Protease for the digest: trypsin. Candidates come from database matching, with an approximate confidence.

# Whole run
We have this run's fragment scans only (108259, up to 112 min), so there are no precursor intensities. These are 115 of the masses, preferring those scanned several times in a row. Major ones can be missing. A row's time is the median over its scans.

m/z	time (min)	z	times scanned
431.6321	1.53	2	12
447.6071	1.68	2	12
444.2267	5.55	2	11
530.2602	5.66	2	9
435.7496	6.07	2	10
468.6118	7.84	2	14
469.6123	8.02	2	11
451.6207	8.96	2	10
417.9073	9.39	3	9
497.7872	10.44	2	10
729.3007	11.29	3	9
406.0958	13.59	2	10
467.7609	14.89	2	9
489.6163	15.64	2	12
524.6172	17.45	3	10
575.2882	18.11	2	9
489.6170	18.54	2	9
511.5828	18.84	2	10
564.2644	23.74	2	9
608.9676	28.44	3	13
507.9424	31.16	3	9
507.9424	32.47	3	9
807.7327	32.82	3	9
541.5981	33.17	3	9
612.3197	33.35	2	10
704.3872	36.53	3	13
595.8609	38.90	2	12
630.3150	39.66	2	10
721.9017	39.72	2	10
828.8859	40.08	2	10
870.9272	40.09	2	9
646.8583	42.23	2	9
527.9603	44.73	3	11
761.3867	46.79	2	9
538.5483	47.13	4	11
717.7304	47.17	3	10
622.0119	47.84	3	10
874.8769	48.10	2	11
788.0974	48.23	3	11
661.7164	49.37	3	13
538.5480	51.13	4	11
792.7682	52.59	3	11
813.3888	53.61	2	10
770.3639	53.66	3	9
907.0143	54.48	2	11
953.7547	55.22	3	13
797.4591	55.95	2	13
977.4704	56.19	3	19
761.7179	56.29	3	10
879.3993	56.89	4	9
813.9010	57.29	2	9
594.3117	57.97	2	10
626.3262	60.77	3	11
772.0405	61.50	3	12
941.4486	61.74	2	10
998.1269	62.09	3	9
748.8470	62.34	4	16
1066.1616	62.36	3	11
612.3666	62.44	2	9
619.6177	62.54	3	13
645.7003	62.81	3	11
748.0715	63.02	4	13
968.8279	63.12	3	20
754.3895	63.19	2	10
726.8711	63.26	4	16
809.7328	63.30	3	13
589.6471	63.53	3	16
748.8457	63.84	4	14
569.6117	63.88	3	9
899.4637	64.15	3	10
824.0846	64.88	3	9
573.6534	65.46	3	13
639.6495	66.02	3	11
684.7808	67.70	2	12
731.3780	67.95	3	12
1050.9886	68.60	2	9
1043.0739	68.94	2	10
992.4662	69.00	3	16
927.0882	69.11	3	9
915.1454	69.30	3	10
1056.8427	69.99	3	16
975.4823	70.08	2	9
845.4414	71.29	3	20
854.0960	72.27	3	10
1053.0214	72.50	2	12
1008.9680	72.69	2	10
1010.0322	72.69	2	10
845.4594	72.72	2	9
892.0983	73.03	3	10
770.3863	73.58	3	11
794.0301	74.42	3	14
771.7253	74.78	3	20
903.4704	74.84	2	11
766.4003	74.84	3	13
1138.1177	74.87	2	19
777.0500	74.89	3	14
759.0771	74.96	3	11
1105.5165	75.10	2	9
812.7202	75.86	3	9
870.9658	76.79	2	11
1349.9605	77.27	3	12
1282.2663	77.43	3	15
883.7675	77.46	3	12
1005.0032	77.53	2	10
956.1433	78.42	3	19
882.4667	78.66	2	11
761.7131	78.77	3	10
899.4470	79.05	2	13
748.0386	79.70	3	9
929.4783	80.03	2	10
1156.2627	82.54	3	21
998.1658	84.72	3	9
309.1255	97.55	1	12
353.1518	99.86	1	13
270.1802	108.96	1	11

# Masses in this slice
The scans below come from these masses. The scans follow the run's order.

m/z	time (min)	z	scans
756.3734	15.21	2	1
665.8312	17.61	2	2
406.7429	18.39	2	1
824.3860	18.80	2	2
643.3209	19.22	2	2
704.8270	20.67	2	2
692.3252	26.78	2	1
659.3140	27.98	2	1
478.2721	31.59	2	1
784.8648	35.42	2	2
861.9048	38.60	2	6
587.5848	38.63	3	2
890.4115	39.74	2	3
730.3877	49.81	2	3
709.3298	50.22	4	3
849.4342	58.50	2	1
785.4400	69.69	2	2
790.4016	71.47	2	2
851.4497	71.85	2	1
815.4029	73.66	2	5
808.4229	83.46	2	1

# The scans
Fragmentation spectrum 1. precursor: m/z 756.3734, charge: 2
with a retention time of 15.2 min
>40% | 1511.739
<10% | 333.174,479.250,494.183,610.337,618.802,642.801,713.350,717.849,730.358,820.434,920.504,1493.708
Proposed peptide: SYNEVVRPAYGEK
Confidence in the match: 85%
Close rivals: none close
Fragment ions:
* 1511.74 = precursor
* 494.18 = b(4)
* 820.43 = y(7)
* 333.17 = y(3)
* 618.80 = b(11)++

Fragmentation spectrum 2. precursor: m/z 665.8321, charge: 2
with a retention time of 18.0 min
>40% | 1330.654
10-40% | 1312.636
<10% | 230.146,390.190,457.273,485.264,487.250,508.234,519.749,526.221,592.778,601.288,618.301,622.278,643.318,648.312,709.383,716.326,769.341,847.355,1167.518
Proposed peptide: KDTYNFNSITK
Confidence in the match: 90%
Close rivals: none close
Fragment ions:
* 1330.65 = precursor
* 1167.52 = b(10)-NH3
* 709.38 = y(6)
* 230.15 = y(2)-H2O
* 622.28 = b(5)
* 508.23 = b(4)
* 592.78 = b(10)++
* 769.34 = b(6)

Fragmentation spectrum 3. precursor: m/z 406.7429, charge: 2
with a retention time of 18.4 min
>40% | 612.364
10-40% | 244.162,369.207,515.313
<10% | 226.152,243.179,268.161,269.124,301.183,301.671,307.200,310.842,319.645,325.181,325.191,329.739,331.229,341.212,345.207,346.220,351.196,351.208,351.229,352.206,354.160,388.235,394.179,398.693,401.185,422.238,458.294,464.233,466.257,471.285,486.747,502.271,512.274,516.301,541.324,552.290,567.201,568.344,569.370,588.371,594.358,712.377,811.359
Proposed peptide: unidentified

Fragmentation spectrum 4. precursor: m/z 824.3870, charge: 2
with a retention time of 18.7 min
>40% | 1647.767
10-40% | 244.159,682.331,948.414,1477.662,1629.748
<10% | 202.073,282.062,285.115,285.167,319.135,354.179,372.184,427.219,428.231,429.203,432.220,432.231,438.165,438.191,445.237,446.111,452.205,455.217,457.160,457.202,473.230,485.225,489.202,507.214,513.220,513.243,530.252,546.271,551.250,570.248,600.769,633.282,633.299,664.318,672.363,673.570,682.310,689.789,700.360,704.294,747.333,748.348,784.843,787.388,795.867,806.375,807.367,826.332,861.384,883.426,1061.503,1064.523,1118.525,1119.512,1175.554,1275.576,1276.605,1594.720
Proposed peptide: GLNSTGGLSNNSNGMPK
Confidence in the match: 99%
Close rivals: none close
Fragment ions:
* 1647.77 = precursor
* 948.41 = y(9)
* 1477.66 = y(15)
* 455.22 = b(5)-H2O
* 861.38 = y(8)
* 700.36 = b(8)
* 1118.53 = y(11)
* 1175.55 = y(12)
* 1276.61 = y(13)
* 530.25 = b(6)
* 546.27 = y(5)
* 787.39 = b(9)
* 513.22 = b(6)-NH3
* 682.31 = y(14)++
* 747.33 = y(7)
* 473.23 = b(5)
* 445.24 = a(5)
* 372.18 = b(4)
* 795.87 = y(16)++
* 672.36 = a(8)
* 633.30 = y(6)
* 432.23 = y(4)
* 551.25 = y(11)-NH3++
* 570.25 = b(7)-NH3
* 1061.50 = y(10)
* 354.18 = b(4)-H2O
* 883.43 = b(10)-H2O

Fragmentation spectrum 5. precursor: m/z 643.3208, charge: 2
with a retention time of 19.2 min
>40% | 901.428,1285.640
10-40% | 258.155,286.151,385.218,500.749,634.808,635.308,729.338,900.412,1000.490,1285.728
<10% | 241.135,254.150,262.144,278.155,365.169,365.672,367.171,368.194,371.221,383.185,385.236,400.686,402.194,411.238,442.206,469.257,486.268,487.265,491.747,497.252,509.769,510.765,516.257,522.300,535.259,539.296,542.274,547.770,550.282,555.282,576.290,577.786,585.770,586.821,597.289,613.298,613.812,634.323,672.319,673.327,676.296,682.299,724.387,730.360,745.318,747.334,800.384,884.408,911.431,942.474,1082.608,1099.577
Proposed peptide: WVVTAGHC[Carbamidomethyl]ISR
Confidence in the match: 99%
Close rivals: none close
Fragment ions:
* 1285.64 = precursor
* 901.43 = y(8)
* 258.16 = a(2)
* 500.75 = y(9)++
* 286.15 = b(2)
* 729.34 = y(6)
* 635.31 = precursor-NH3++ M+1
* 634.81 = precursor-NH3++
* 1000.49 = y(9)
* 385.22 = b(3)
* 535.26 = y(4)
* 800.38 = y(7)
* 550.28 = y(10)++
* 442.21 = y(8)-H2O++
* 672.32 = y(5)
* 367.17 = internal TAGH
* 911.43 = b(8)
* 539.30 = b(5)-H2O
* 634.32 = precursor-H2O++
* 365.17 = y(6)++
* 400.69 = y(7)++
* 486.27 = b(4)
* 491.75 = y(9)-H2O++
* 262.14 = y(2)
* 884.41 = y(8)-NH3
* 1099.58 = y(10)

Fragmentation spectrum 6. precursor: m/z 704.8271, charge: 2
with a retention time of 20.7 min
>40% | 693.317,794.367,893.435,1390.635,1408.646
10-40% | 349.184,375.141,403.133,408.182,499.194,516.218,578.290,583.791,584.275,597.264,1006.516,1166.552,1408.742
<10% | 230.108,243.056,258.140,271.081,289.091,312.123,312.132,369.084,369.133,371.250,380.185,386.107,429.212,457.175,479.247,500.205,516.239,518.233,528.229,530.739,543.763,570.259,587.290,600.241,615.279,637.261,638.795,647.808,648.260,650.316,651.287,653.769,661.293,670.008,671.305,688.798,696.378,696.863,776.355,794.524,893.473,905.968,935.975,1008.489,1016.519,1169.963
Proposed peptide: NGAC[Carbamidomethyl]IVTDTQMAK
Confidence in the match: 99%
Close rivals: none close
Fragment ions:
* 893.44 = y(8)
* 794.37 = y(7)
* 1408.65 = precursor
* 693.32 = y(6)
* 403.13 = b(4)
* 1006.52 = y(9)
* 516.22 = b(5)
* 349.18 = y(3)
* 578.29 = y(5)
* 1166.55 = y(10)
* 499.19 = b(5)-NH3
* 583.79 = y(10)++
* 375.14 = a(4)
* 638.80 = y(12)-H2O++
* 615.28 = b(6)
* 386.11 = b(4)-NH3
* 776.36 = y(7)-H2O
* 587.29 = a(6)
* 647.81 = y(12)++

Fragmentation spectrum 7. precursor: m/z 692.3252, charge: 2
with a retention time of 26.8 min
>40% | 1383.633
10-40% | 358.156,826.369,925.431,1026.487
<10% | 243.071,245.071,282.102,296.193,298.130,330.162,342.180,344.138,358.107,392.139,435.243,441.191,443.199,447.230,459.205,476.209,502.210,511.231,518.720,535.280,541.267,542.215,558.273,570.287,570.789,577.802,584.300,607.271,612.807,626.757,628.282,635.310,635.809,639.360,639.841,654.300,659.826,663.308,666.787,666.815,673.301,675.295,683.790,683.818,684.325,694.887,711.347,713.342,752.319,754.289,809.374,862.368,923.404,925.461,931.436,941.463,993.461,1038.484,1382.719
Proposed peptide: DEITVDEFC[Carbamidomethyl]KK
Confidence in the match: 99%
Close rivals: none close
Fragment ions:
* 1383.63 = precursor
* 1026.49 = y(8)
* 826.37 = y(6)
* 358.16 = b(3)
* 925.43 = y(7)
* 459.21 = b(4)
* 441.19 = b(4)-H2O
* 570.79 = y(9)++ M+1
* 711.35 = y(5)
* 570.29 = y(9)++
* 245.07 = b(2)
* 673.30 = b(6)
* 330.16 = a(3)
* 683.82 = precursor-NH3++
* 392.14 = internal DEF
* 558.27 = b(5)
* 435.24 = y(3)

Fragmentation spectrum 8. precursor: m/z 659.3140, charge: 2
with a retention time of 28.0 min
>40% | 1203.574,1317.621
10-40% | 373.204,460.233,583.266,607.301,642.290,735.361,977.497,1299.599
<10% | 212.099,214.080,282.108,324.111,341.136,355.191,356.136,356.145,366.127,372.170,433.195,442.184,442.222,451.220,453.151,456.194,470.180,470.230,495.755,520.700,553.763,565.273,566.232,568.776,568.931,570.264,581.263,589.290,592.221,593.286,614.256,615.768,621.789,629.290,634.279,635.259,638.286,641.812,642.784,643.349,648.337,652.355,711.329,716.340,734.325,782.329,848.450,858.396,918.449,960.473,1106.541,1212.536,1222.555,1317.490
Proposed peptide: NPEELQFSPEK
Confidence in the match: 99%
Close rivals: none close
Fragment ions:
* 1317.62 = precursor
* 1203.57 = y(10)
* 607.30 = y(5)
* 735.36 = y(6)
* 460.23 = y(4)
* 373.20 = y(3)
* 583.27 = b(5)
* 977.50 = y(8)
* 711.33 = b(6)
* 453.15 = b(4)-NH3
* 470.18 = b(4)
* 341.14 = b(3)
* 848.45 = y(7)
* 593.29 = y(10)-H2O++
* 589.29 = y(5)-H2O
* 553.76 = y(9)++
* 324.11 = b(3)-NH3
* 1106.54 = y(9)
* 566.23 = b(5)-NH3
* 565.27 = b(5)-H2O
* 858.40 = b(7)
* 372.17 = internal EEL
* 212.10 = b(2)
* 960.47 = y(8)-NH3
* 442.22 = y(4)-H2O
* 355.19 = y(3)-H2O

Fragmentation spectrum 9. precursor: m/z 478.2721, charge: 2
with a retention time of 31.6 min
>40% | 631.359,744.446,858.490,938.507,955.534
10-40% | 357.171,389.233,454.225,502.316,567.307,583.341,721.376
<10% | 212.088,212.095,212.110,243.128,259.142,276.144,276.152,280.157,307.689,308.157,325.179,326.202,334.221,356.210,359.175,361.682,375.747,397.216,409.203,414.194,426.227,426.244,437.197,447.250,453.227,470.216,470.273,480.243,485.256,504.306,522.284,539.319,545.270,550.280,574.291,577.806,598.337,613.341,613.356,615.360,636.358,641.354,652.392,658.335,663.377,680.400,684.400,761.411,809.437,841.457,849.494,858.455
Proposed peptide: PNIELLEK
Confidence in the match: 99%
Close rivals: none close
Fragment ions:
* 955.53 = precursor
* 858.49 = y(7)
* 744.45 = y(6)
* 631.36 = y(5)
* 502.32 = y(4)
* 454.23 = b(4)
* 567.31 = b(5)
* 357.17 = internal NIE
* 389.23 = y(3)
* 841.46 = y(7)-NH3
* 426.23 = a(4)
* 550.28 = b(5)-NH3
* 325.18 = b(3)
* 680.40 = b(6)
* 613.36 = y(5)-H2O
* 276.15 = y(2)
* 663.38 = b(6)-NH3
* 437.20 = b(4)-NH3
* 652.39 = a(6)
* 809.44 = b(7)
* 308.16 = b(3)-NH3
* 485.26 = internal ELLE

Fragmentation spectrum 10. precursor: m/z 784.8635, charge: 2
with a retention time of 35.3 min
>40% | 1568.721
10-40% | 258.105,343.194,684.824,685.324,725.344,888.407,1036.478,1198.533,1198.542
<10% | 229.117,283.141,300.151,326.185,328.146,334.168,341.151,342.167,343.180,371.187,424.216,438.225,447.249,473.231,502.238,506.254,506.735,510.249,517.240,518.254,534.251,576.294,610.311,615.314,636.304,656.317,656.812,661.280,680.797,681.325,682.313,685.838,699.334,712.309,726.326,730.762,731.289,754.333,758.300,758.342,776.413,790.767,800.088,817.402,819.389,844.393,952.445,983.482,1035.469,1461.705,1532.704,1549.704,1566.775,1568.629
Proposed peptide: AEGIYFYDYDGKK
Confidence in the match: 99%
Close rivals: none close
Fragment ions:
* 1568.72 = precursor
* 258.11 = b(3)
* 343.19 = a(4)
* 888.41 = y(7)
* 725.34 = y(6)
* 685.32 = y(11)++ M+1
* 1198.54 = y(9)
* 684.82 = y(11)++
* 371.19 = b(4)
* 1035.47 = y(8)
* 534.25 = b(5)
* 610.31 = y(5)
* 681.33 = b(6)
* 447.25 = y(4)
* 656.81 = y(10)++ M+1
* 656.32 = y(10)++
* 844.39 = b(7)

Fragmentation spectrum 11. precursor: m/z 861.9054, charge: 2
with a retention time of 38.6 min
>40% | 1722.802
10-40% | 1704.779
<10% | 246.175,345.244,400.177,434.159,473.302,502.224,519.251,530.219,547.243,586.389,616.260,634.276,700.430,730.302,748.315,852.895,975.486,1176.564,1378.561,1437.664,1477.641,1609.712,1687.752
Proposed peptide: IGDNFSNDC[Carbamidomethyl]NIQVVK
Confidence in the match: 99%
Close rivals: none close
Fragment ions:
* 1722.80 = precursor
* 852.90 = precursor-H2O++
* 547.24 = b(5)
* 1176.56 = y(10)
* 473.30 = y(4)
* 519.25 = a(5)
* 345.24 = y(3)
* 1437.66 = y(12)
* 1609.71 = y(14)
* 400.18 = b(4)
* 700.43 = y(6)
* 1378.56 = b(12)
* 530.22 = b(5)-NH3
* 975.49 = y(8)
* 586.39 = y(5)
* 748.32 = b(7)
* 616.26 = b(6)-H2O
* 634.28 = b(6)
* 246.18 = y(2)
* 1477.64 = b(13)
* 730.30 = b(7)-H2O

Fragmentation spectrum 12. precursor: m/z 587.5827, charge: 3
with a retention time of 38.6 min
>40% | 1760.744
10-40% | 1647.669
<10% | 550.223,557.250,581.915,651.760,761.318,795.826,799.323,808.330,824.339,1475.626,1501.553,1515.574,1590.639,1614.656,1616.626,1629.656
Proposed peptide: IGDNFSNDC[Carbamidomethyl]NIQVVK + a calcium ion in place of two protons (+37.947 Da) (site open)
Confidence in the match: 40%
Close rivals: none close
Fragment ions:
* 1760.74 = precursor
* 1647.67 = y(14)
* 824.34 = y(14)++
* 1590.64 = y(13)
* 1475.63 = y(12)
* 1515.57 = b(13)
* 1614.66 = b(14)
* 795.83 = y(13)++
* 1629.66 = y(14)-H2O
* 581.92 = precursor-NH3+++

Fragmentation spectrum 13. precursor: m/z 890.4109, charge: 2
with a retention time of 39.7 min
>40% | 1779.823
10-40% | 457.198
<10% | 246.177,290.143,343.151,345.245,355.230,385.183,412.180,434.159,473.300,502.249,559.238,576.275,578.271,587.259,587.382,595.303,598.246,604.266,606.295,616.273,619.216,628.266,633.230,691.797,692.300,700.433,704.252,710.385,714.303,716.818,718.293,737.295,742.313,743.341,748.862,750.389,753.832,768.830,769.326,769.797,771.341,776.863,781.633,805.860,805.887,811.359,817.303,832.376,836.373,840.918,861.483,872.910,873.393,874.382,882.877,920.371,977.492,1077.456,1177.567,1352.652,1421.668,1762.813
Relative to scan 11, the neutral mass is about 57.01 Da heavier. The peaks in common include that scan's y(2), y(3), y(4) and y(6). Shifted by that mass: scan 11's b(4) to 457.20, b(5) to 604.27.
Proposed peptide: [Carbamidomethyl]-IGDNFSNDC[Carbamidomethyl]NIQVVK
Confidence in the match: 70%
Close rivals: none close
Fragment ions:
* 1779.82 = precursor
* 457.20 = b(4)
* 604.27 = b(5)
* 700.43 = y(6)
* 246.18 = y(2)
* 473.30 = y(4)
* 343.15 = b(3)
* 776.86 = y(13)++
* 345.25 = y(3)
* 920.37 = b(8)

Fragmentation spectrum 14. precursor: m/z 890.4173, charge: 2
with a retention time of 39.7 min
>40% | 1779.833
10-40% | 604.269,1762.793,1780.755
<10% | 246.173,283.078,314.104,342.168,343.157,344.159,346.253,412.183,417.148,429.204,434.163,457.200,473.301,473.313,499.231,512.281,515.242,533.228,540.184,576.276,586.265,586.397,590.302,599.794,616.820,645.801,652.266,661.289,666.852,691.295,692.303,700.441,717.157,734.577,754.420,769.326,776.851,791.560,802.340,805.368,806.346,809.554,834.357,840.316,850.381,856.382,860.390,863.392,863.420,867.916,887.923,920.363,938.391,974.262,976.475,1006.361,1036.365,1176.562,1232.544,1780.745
Proposed peptide: [Carbamidomethyl]-IGDNFSNDC[Carbamidomethyl]NIQVVK
Confidence in the match: 40%
Close rivals: none close
Fragment ions:
* 1779.83 = precursor
* 604.27 = b(5)
* 576.28 = a(5)
* 776.85 = y(13)++
* 429.20 = a(4)
* 805.37 = y(14)++
* 473.31 = y(4)
* 457.20 = b(4)
* 586.40 = y(5)
* 1176.56 = y(10)
* 691.30 = b(6)
* 700.44 = y(6)
* 920.36 = b(8)
* 343.16 = b(3)
* 586.27 = b(5)-H2O

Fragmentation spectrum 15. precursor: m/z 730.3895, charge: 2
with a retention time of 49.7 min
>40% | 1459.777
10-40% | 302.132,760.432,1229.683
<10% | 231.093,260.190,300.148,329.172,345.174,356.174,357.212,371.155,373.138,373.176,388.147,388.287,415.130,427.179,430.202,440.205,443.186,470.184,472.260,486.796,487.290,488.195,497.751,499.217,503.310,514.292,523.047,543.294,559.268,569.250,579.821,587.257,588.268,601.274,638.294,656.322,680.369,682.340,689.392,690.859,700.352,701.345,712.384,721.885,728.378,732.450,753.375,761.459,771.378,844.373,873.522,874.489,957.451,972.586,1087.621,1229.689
Proposed peptide: TEAADVLAWDKLK
Confidence in the match: 99%
Close rivals: none close
Fragment ions:
* 1459.78 = precursor
* 760.43 = y(6)
* 302.13 = b(3)
* 1087.62 = y(9)
* 873.52 = y(7)
* 488.20 = b(5)
* 689.39 = y(5)
* 503.31 = y(4)
* 569.25 = b(6)-H2O
* 470.18 = b(5)-H2O
* 559.27 = a(6)
* 1229.69 = y(11)
* 579.82 = y(10)++
* 260.19 = y(2)
* 587.26 = b(6)
* 373.18 = b(4)
* 430.20 = internal WDK
* 753.38 = b(8)-H2O
* 721.89 = precursor-NH3++
* 357.21 = internal DKL
* 771.38 = b(8)
* 486.80 = y(8)++
* 345.17 = a(4)
* 700.35 = b(7)
* 388.29 = y(3)
* 957.45 = b(9)
* 231.09 = b(2)
* 682.34 = b(7)-H2O
* 972.59 = y(8)

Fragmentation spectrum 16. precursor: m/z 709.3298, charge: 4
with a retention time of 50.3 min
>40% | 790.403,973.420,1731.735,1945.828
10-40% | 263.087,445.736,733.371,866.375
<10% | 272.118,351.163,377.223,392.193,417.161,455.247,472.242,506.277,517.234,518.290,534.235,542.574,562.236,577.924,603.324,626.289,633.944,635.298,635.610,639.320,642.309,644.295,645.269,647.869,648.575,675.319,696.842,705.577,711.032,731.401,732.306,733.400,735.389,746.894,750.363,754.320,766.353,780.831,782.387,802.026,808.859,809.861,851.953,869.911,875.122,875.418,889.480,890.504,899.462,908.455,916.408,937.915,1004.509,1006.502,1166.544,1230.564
Proposed peptide: GTLKPDSTHSNEFDSDVDVGDLQMVK
Confidence in the match: 90%
Close rivals: none close
Fragment ions:
* 1945.83 = b(18)
* 790.40 = y(7)
* 1731.74 = b(16)
* 973.42 = b(18)++
* 866.38 = b(16)++
* 392.19 = b(8)-NH3++
* 733.40 = y(6)
* 889.48 = y(8)
* 1004.51 = y(9)
* 808.86 = b(15)++
* 1006.50 = b(10)-H2O
* 417.16 = internal DSDV
* 577.92 = b(16)+++
* 377.22 = y(3)

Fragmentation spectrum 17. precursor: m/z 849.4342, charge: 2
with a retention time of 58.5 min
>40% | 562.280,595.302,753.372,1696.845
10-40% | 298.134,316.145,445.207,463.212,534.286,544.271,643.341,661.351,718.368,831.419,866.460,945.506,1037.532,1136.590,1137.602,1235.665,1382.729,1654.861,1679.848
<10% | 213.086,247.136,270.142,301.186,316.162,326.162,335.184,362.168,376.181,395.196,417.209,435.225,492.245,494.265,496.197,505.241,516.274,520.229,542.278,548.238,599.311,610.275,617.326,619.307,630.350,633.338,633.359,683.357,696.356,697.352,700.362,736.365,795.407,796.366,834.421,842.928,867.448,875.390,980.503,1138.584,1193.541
Proposed peptide: ESVFVVGNIGTPYTSK
Confidence in the match: 99%
Close rivals: none close
Fragment ions:
* 595.30 = y(5)
* 562.28 = b(5)
* 753.37 = y(7)
* 463.21 = b(4)
* 544.27 = b(5)-H2O
* 1037.53 = y(10)
* 661.35 = b(6)
* 445.21 = b(4)-H2O
* 1235.67 = y(12)
* 643.34 = b(6)-H2O
* 1382.73 = y(13)
* 298.13 = b(3)-H2O
* 1137.60 = y(11) M+1
* 866.46 = y(8)
* 316.15 = b(3)
* 534.29 = a(5)
* 945.51 = b(9)
* 1136.59 = y(11)
* 718.37 = b(7)
* 980.50 = y(9)
* 683.36 = y(13)-NH3++
* 435.23 = a(4)
* 700.36 = b(7)-H2O
* 633.36 = a(6)
* 362.17 = internal TPY
* 696.36 = y(6)
* 736.37 = y(7)-NH3

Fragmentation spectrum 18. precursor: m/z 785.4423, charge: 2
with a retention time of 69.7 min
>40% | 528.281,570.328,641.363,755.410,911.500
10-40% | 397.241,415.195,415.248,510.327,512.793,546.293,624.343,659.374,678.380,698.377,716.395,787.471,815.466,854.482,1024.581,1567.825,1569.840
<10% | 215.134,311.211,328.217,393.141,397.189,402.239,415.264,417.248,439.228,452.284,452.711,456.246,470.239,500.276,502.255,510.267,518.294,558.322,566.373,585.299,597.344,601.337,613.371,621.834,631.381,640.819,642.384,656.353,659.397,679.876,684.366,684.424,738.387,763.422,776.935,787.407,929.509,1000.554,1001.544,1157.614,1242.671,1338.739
Proposed peptide: TLLSMIGVNAPANIR
Confidence in the match: 99%
Close rivals: none close
Fragment ions:
* 911.50 = y(9)
* 570.33 = y(5)
* 755.41 = y(7)
* 528.28 = b(5)-H2O
* 641.36 = y(6)
* 546.29 = b(5)
* 854.48 = y(8)
* 1024.58 = y(10)
* 815.47 = b(8)
* 659.37 = b(6)
* 678.38 = y(13)++
* 415.25 = b(4)
* 397.24 = b(4)-H2O
* 698.38 = b(7)-H2O
* 716.40 = b(7)
* 787.47 = a(8)
* 624.34 = y(6)-NH3
* 512.79 = y(10)++
* 215.13 = b(2)
* 402.24 = y(3)
* 631.38 = a(6)
* 929.51 = b(9)
* 456.25 = y(9)++
* 1338.74 = y(13)-NH3
* 738.39 = y(7)-NH3
* 518.29 = a(5)
* 776.94 = precursor-NH3++
* 1000.55 = b(10)
* 1242.67 = y(12)
* 328.22 = b(3)
* 621.83 = y(12)++

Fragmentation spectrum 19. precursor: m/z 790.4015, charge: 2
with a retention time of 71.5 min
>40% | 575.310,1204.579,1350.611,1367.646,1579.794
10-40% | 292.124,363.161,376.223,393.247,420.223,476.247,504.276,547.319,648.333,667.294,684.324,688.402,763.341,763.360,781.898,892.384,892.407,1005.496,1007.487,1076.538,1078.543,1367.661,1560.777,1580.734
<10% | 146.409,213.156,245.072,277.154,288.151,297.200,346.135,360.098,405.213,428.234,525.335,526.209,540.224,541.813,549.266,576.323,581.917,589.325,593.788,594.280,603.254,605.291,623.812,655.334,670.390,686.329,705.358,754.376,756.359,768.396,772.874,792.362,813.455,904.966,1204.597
Proposed peptide: VIYQAIEDVEAAMK
Confidence in the match: 99%
Close rivals: none close
Fragment ions:
* 1579.79 = precursor
* 1367.65 = y(12)
* 1204.58 = y(11)
* 1350.61 = y(12)-NH3
* 575.31 = b(5)
* 892.41 = y(8)
* 504.28 = b(4)
* 376.22 = b(3)
* 1005.50 = y(9)
* 476.25 = internal IYQA
* 684.32 = y(12)++
* 688.40 = b(6)
* 648.33 = y(6)
* 763.36 = y(7)
* 363.16 = internal YQA
* 781.90 = precursor-NH3++
* 1076.54 = y(10)
* 547.32 = a(5)
* 420.22 = y(4)
* 405.21 = internal IYQ
* 670.39 = b(6)-H2O
* 594.28 = y(11)-NH3++
* 549.27 = y(5)
* 593.79 = y(11)-H2O++
* 277.15 = internal IY
* 213.16 = b(2)

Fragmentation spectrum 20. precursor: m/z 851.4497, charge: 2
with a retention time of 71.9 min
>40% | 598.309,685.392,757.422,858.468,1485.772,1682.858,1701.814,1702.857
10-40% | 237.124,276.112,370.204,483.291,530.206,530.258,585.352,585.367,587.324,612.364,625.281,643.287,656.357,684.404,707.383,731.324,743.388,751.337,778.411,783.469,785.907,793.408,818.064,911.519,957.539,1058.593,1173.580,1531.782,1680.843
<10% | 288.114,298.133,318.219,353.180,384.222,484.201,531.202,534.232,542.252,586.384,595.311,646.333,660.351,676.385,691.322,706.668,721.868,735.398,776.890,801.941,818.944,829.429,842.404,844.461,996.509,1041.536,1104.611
Proposed peptide: AVQALDFVTGDPSILR
Confidence in the match: 99%
Close rivals: none close
Fragment ions:
* 757.42 = y(7)
* 858.47 = y(8)
* 598.31 = b(6)
* 370.20 = b(4)
* 585.37 = y(5)
* 1531.78 = y(14)
* 483.29 = b(5)
* 957.54 = y(9)
* 1104.61 = y(10)
* 353.18 = b(4)-NH3
* 844.46 = b(8)

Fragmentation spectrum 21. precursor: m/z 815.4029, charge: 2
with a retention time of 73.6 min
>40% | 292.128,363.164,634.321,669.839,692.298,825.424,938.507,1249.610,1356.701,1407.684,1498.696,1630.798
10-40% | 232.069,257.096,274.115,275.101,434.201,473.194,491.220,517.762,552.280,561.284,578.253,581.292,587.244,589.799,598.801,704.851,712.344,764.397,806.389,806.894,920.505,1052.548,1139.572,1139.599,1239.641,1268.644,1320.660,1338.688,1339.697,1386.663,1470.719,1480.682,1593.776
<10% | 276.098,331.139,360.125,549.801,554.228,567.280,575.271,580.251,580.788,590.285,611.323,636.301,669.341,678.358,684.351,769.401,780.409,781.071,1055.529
Proposed peptide: EAGGFLHLINSGAAC[Carbamidomethyl]L
Confidence in the match: 99%
Close rivals: none close
Fragment ions:
* 292.13 = y(2)
* 363.16 = y(3)
* 669.84 = b(14)++
* 634.32 = b(13)++
* 938.51 = b(9)
* 1498.70 = b(15)
* 692.30 = y(7)
* 825.42 = b(8)
* 1249.61 = b(13)-H2O
* 589.80 = b(12)-H2O++
* 1320.66 = b(14)-H2O
* 578.25 = y(6)
* 1052.55 = b(10)
* 1480.68 = b(15)-H2O
* 1139.57 = b(11)
* 806.89 = precursor-NH3++
* 598.80 = b(12)++
* 806.39 = precursor-H2O++
* 1339.70 = b(14) M+1
* 517.76 = b(10)-H2O++
* 491.22 = y(5)
* 712.34 = b(7)
* 920.51 = b(9)-H2O
* 434.20 = y(4)
* 1338.69 = b(14)
* 561.28 = b(11)-H2O++
* 590.29 = b(12)-NH3++
* 1055.53 = y(10)
* 575.27 = b(6)

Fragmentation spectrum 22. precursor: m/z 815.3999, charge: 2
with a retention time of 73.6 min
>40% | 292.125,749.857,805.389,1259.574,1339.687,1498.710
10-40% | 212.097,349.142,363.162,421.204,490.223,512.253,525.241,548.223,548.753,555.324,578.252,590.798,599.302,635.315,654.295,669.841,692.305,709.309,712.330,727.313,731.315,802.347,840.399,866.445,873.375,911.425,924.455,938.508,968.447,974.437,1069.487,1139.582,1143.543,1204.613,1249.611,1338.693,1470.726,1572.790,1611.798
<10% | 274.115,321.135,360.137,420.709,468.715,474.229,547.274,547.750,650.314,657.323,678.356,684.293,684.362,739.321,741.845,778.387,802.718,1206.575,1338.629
The same precursor as scan 21 and at about the same time. Recurring here: that scan's b(7), b(9), b(11), b(14), b(14)++, b(15), y(6) and y(7).
Proposed peptide: EAGGFLHLINSGAAC[Carbamidomethyl]L
Confidence in the match: 75%
Close rivals: none close
Fragment ions:
* 1498.71 = b(15)
* 805.39 = y(8)
* 749.86 = b(15)++
* 938.51 = b(9)
* 692.31 = y(7)
* 1338.69 = b(14)
* 578.25 = y(6)
* 669.84 = b(14)++
* 1249.61 = b(13)-H2O
* 712.33 = b(7)
* 1139.58 = b(11)

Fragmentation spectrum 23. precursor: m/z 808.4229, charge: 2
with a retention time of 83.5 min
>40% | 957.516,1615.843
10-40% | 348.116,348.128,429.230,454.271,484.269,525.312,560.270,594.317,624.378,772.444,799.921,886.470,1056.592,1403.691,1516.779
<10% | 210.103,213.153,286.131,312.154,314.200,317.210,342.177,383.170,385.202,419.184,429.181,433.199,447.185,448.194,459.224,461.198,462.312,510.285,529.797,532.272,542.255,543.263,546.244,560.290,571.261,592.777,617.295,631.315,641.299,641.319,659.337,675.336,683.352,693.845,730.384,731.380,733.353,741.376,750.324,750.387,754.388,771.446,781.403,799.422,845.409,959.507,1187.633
Proposed peptide: VLTDMVADFVAHIGK
Confidence in the match: 99%
Close rivals: none close
Fragment ions:
* 1615.84 = precursor
* 957.52 = y(9)
* 1403.69 = y(13)
* 525.31 = y(5)
* 560.27 = b(5)
* 886.47 = y(8)
* 454.27 = y(4)
* 799.92 = precursor-NH3++
* 1056.59 = y(10)
* 624.38 = y(6)
* 1516.78 = y(14)
* 594.32 = y(11)++
* 429.23 = b(4)
* 799.42 = precursor-H2O++
* 659.34 = b(6)
* 447.19 = internal TDMV
* 641.32 = b(12)-H2O++
* 771.45 = y(7)
* 1187.63 = y(11)
* 314.20 = b(3)
* 750.39 = y(14)-NH3++
* 542.26 = b(5)-H2O
* 693.85 = y(13)-NH3++
* 845.41 = b(8)
* 730.38 = b(7)

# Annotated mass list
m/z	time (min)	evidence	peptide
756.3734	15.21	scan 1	SYNEVVRPAYGEK
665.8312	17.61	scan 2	KDTYNFNSITK
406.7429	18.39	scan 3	not assigned
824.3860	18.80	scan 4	GLNSTGGLSNNSNGMPK
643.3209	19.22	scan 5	WVVTAGHC[Carbamidomethyl]ISR
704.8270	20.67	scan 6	NGAC[Carbamidomethyl]IVTDTQMAK
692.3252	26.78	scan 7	DEITVDEFC[Carbamidomethyl]KK
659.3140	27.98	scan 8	NPEELQFSPEK
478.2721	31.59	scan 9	PNIELLEK
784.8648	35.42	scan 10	AEGIYFYDYDGKK
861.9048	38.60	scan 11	IGDNFSNDC[Carbamidomethyl]NIQVVK
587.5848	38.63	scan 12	IGDNFSNDC[Carbamidomethyl]NIQVVK plus a calcium ion in place of two protons (+37.947 Da), site not determined (only a guess)
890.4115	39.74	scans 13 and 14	[Carbamidomethyl]-IGDNFSNDC[Carbamidomethyl]NIQVVK (uncertain)
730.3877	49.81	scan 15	TEAADVLAWDKLK
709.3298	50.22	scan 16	GTLKPDSTHSNEFDSDVDVGDLQMVK
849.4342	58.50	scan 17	ESVFVVGNIGTPYTSK
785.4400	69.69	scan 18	TLLSMIGVNAPANIR
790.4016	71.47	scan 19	VIYQAIEDVEAAMK
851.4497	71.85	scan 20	AVQALDFVTGDPSILR
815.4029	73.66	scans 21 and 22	EAGGFLHLINSGAAC[Carbamidomethyl]L
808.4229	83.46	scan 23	VLTDMVADFVAHIGK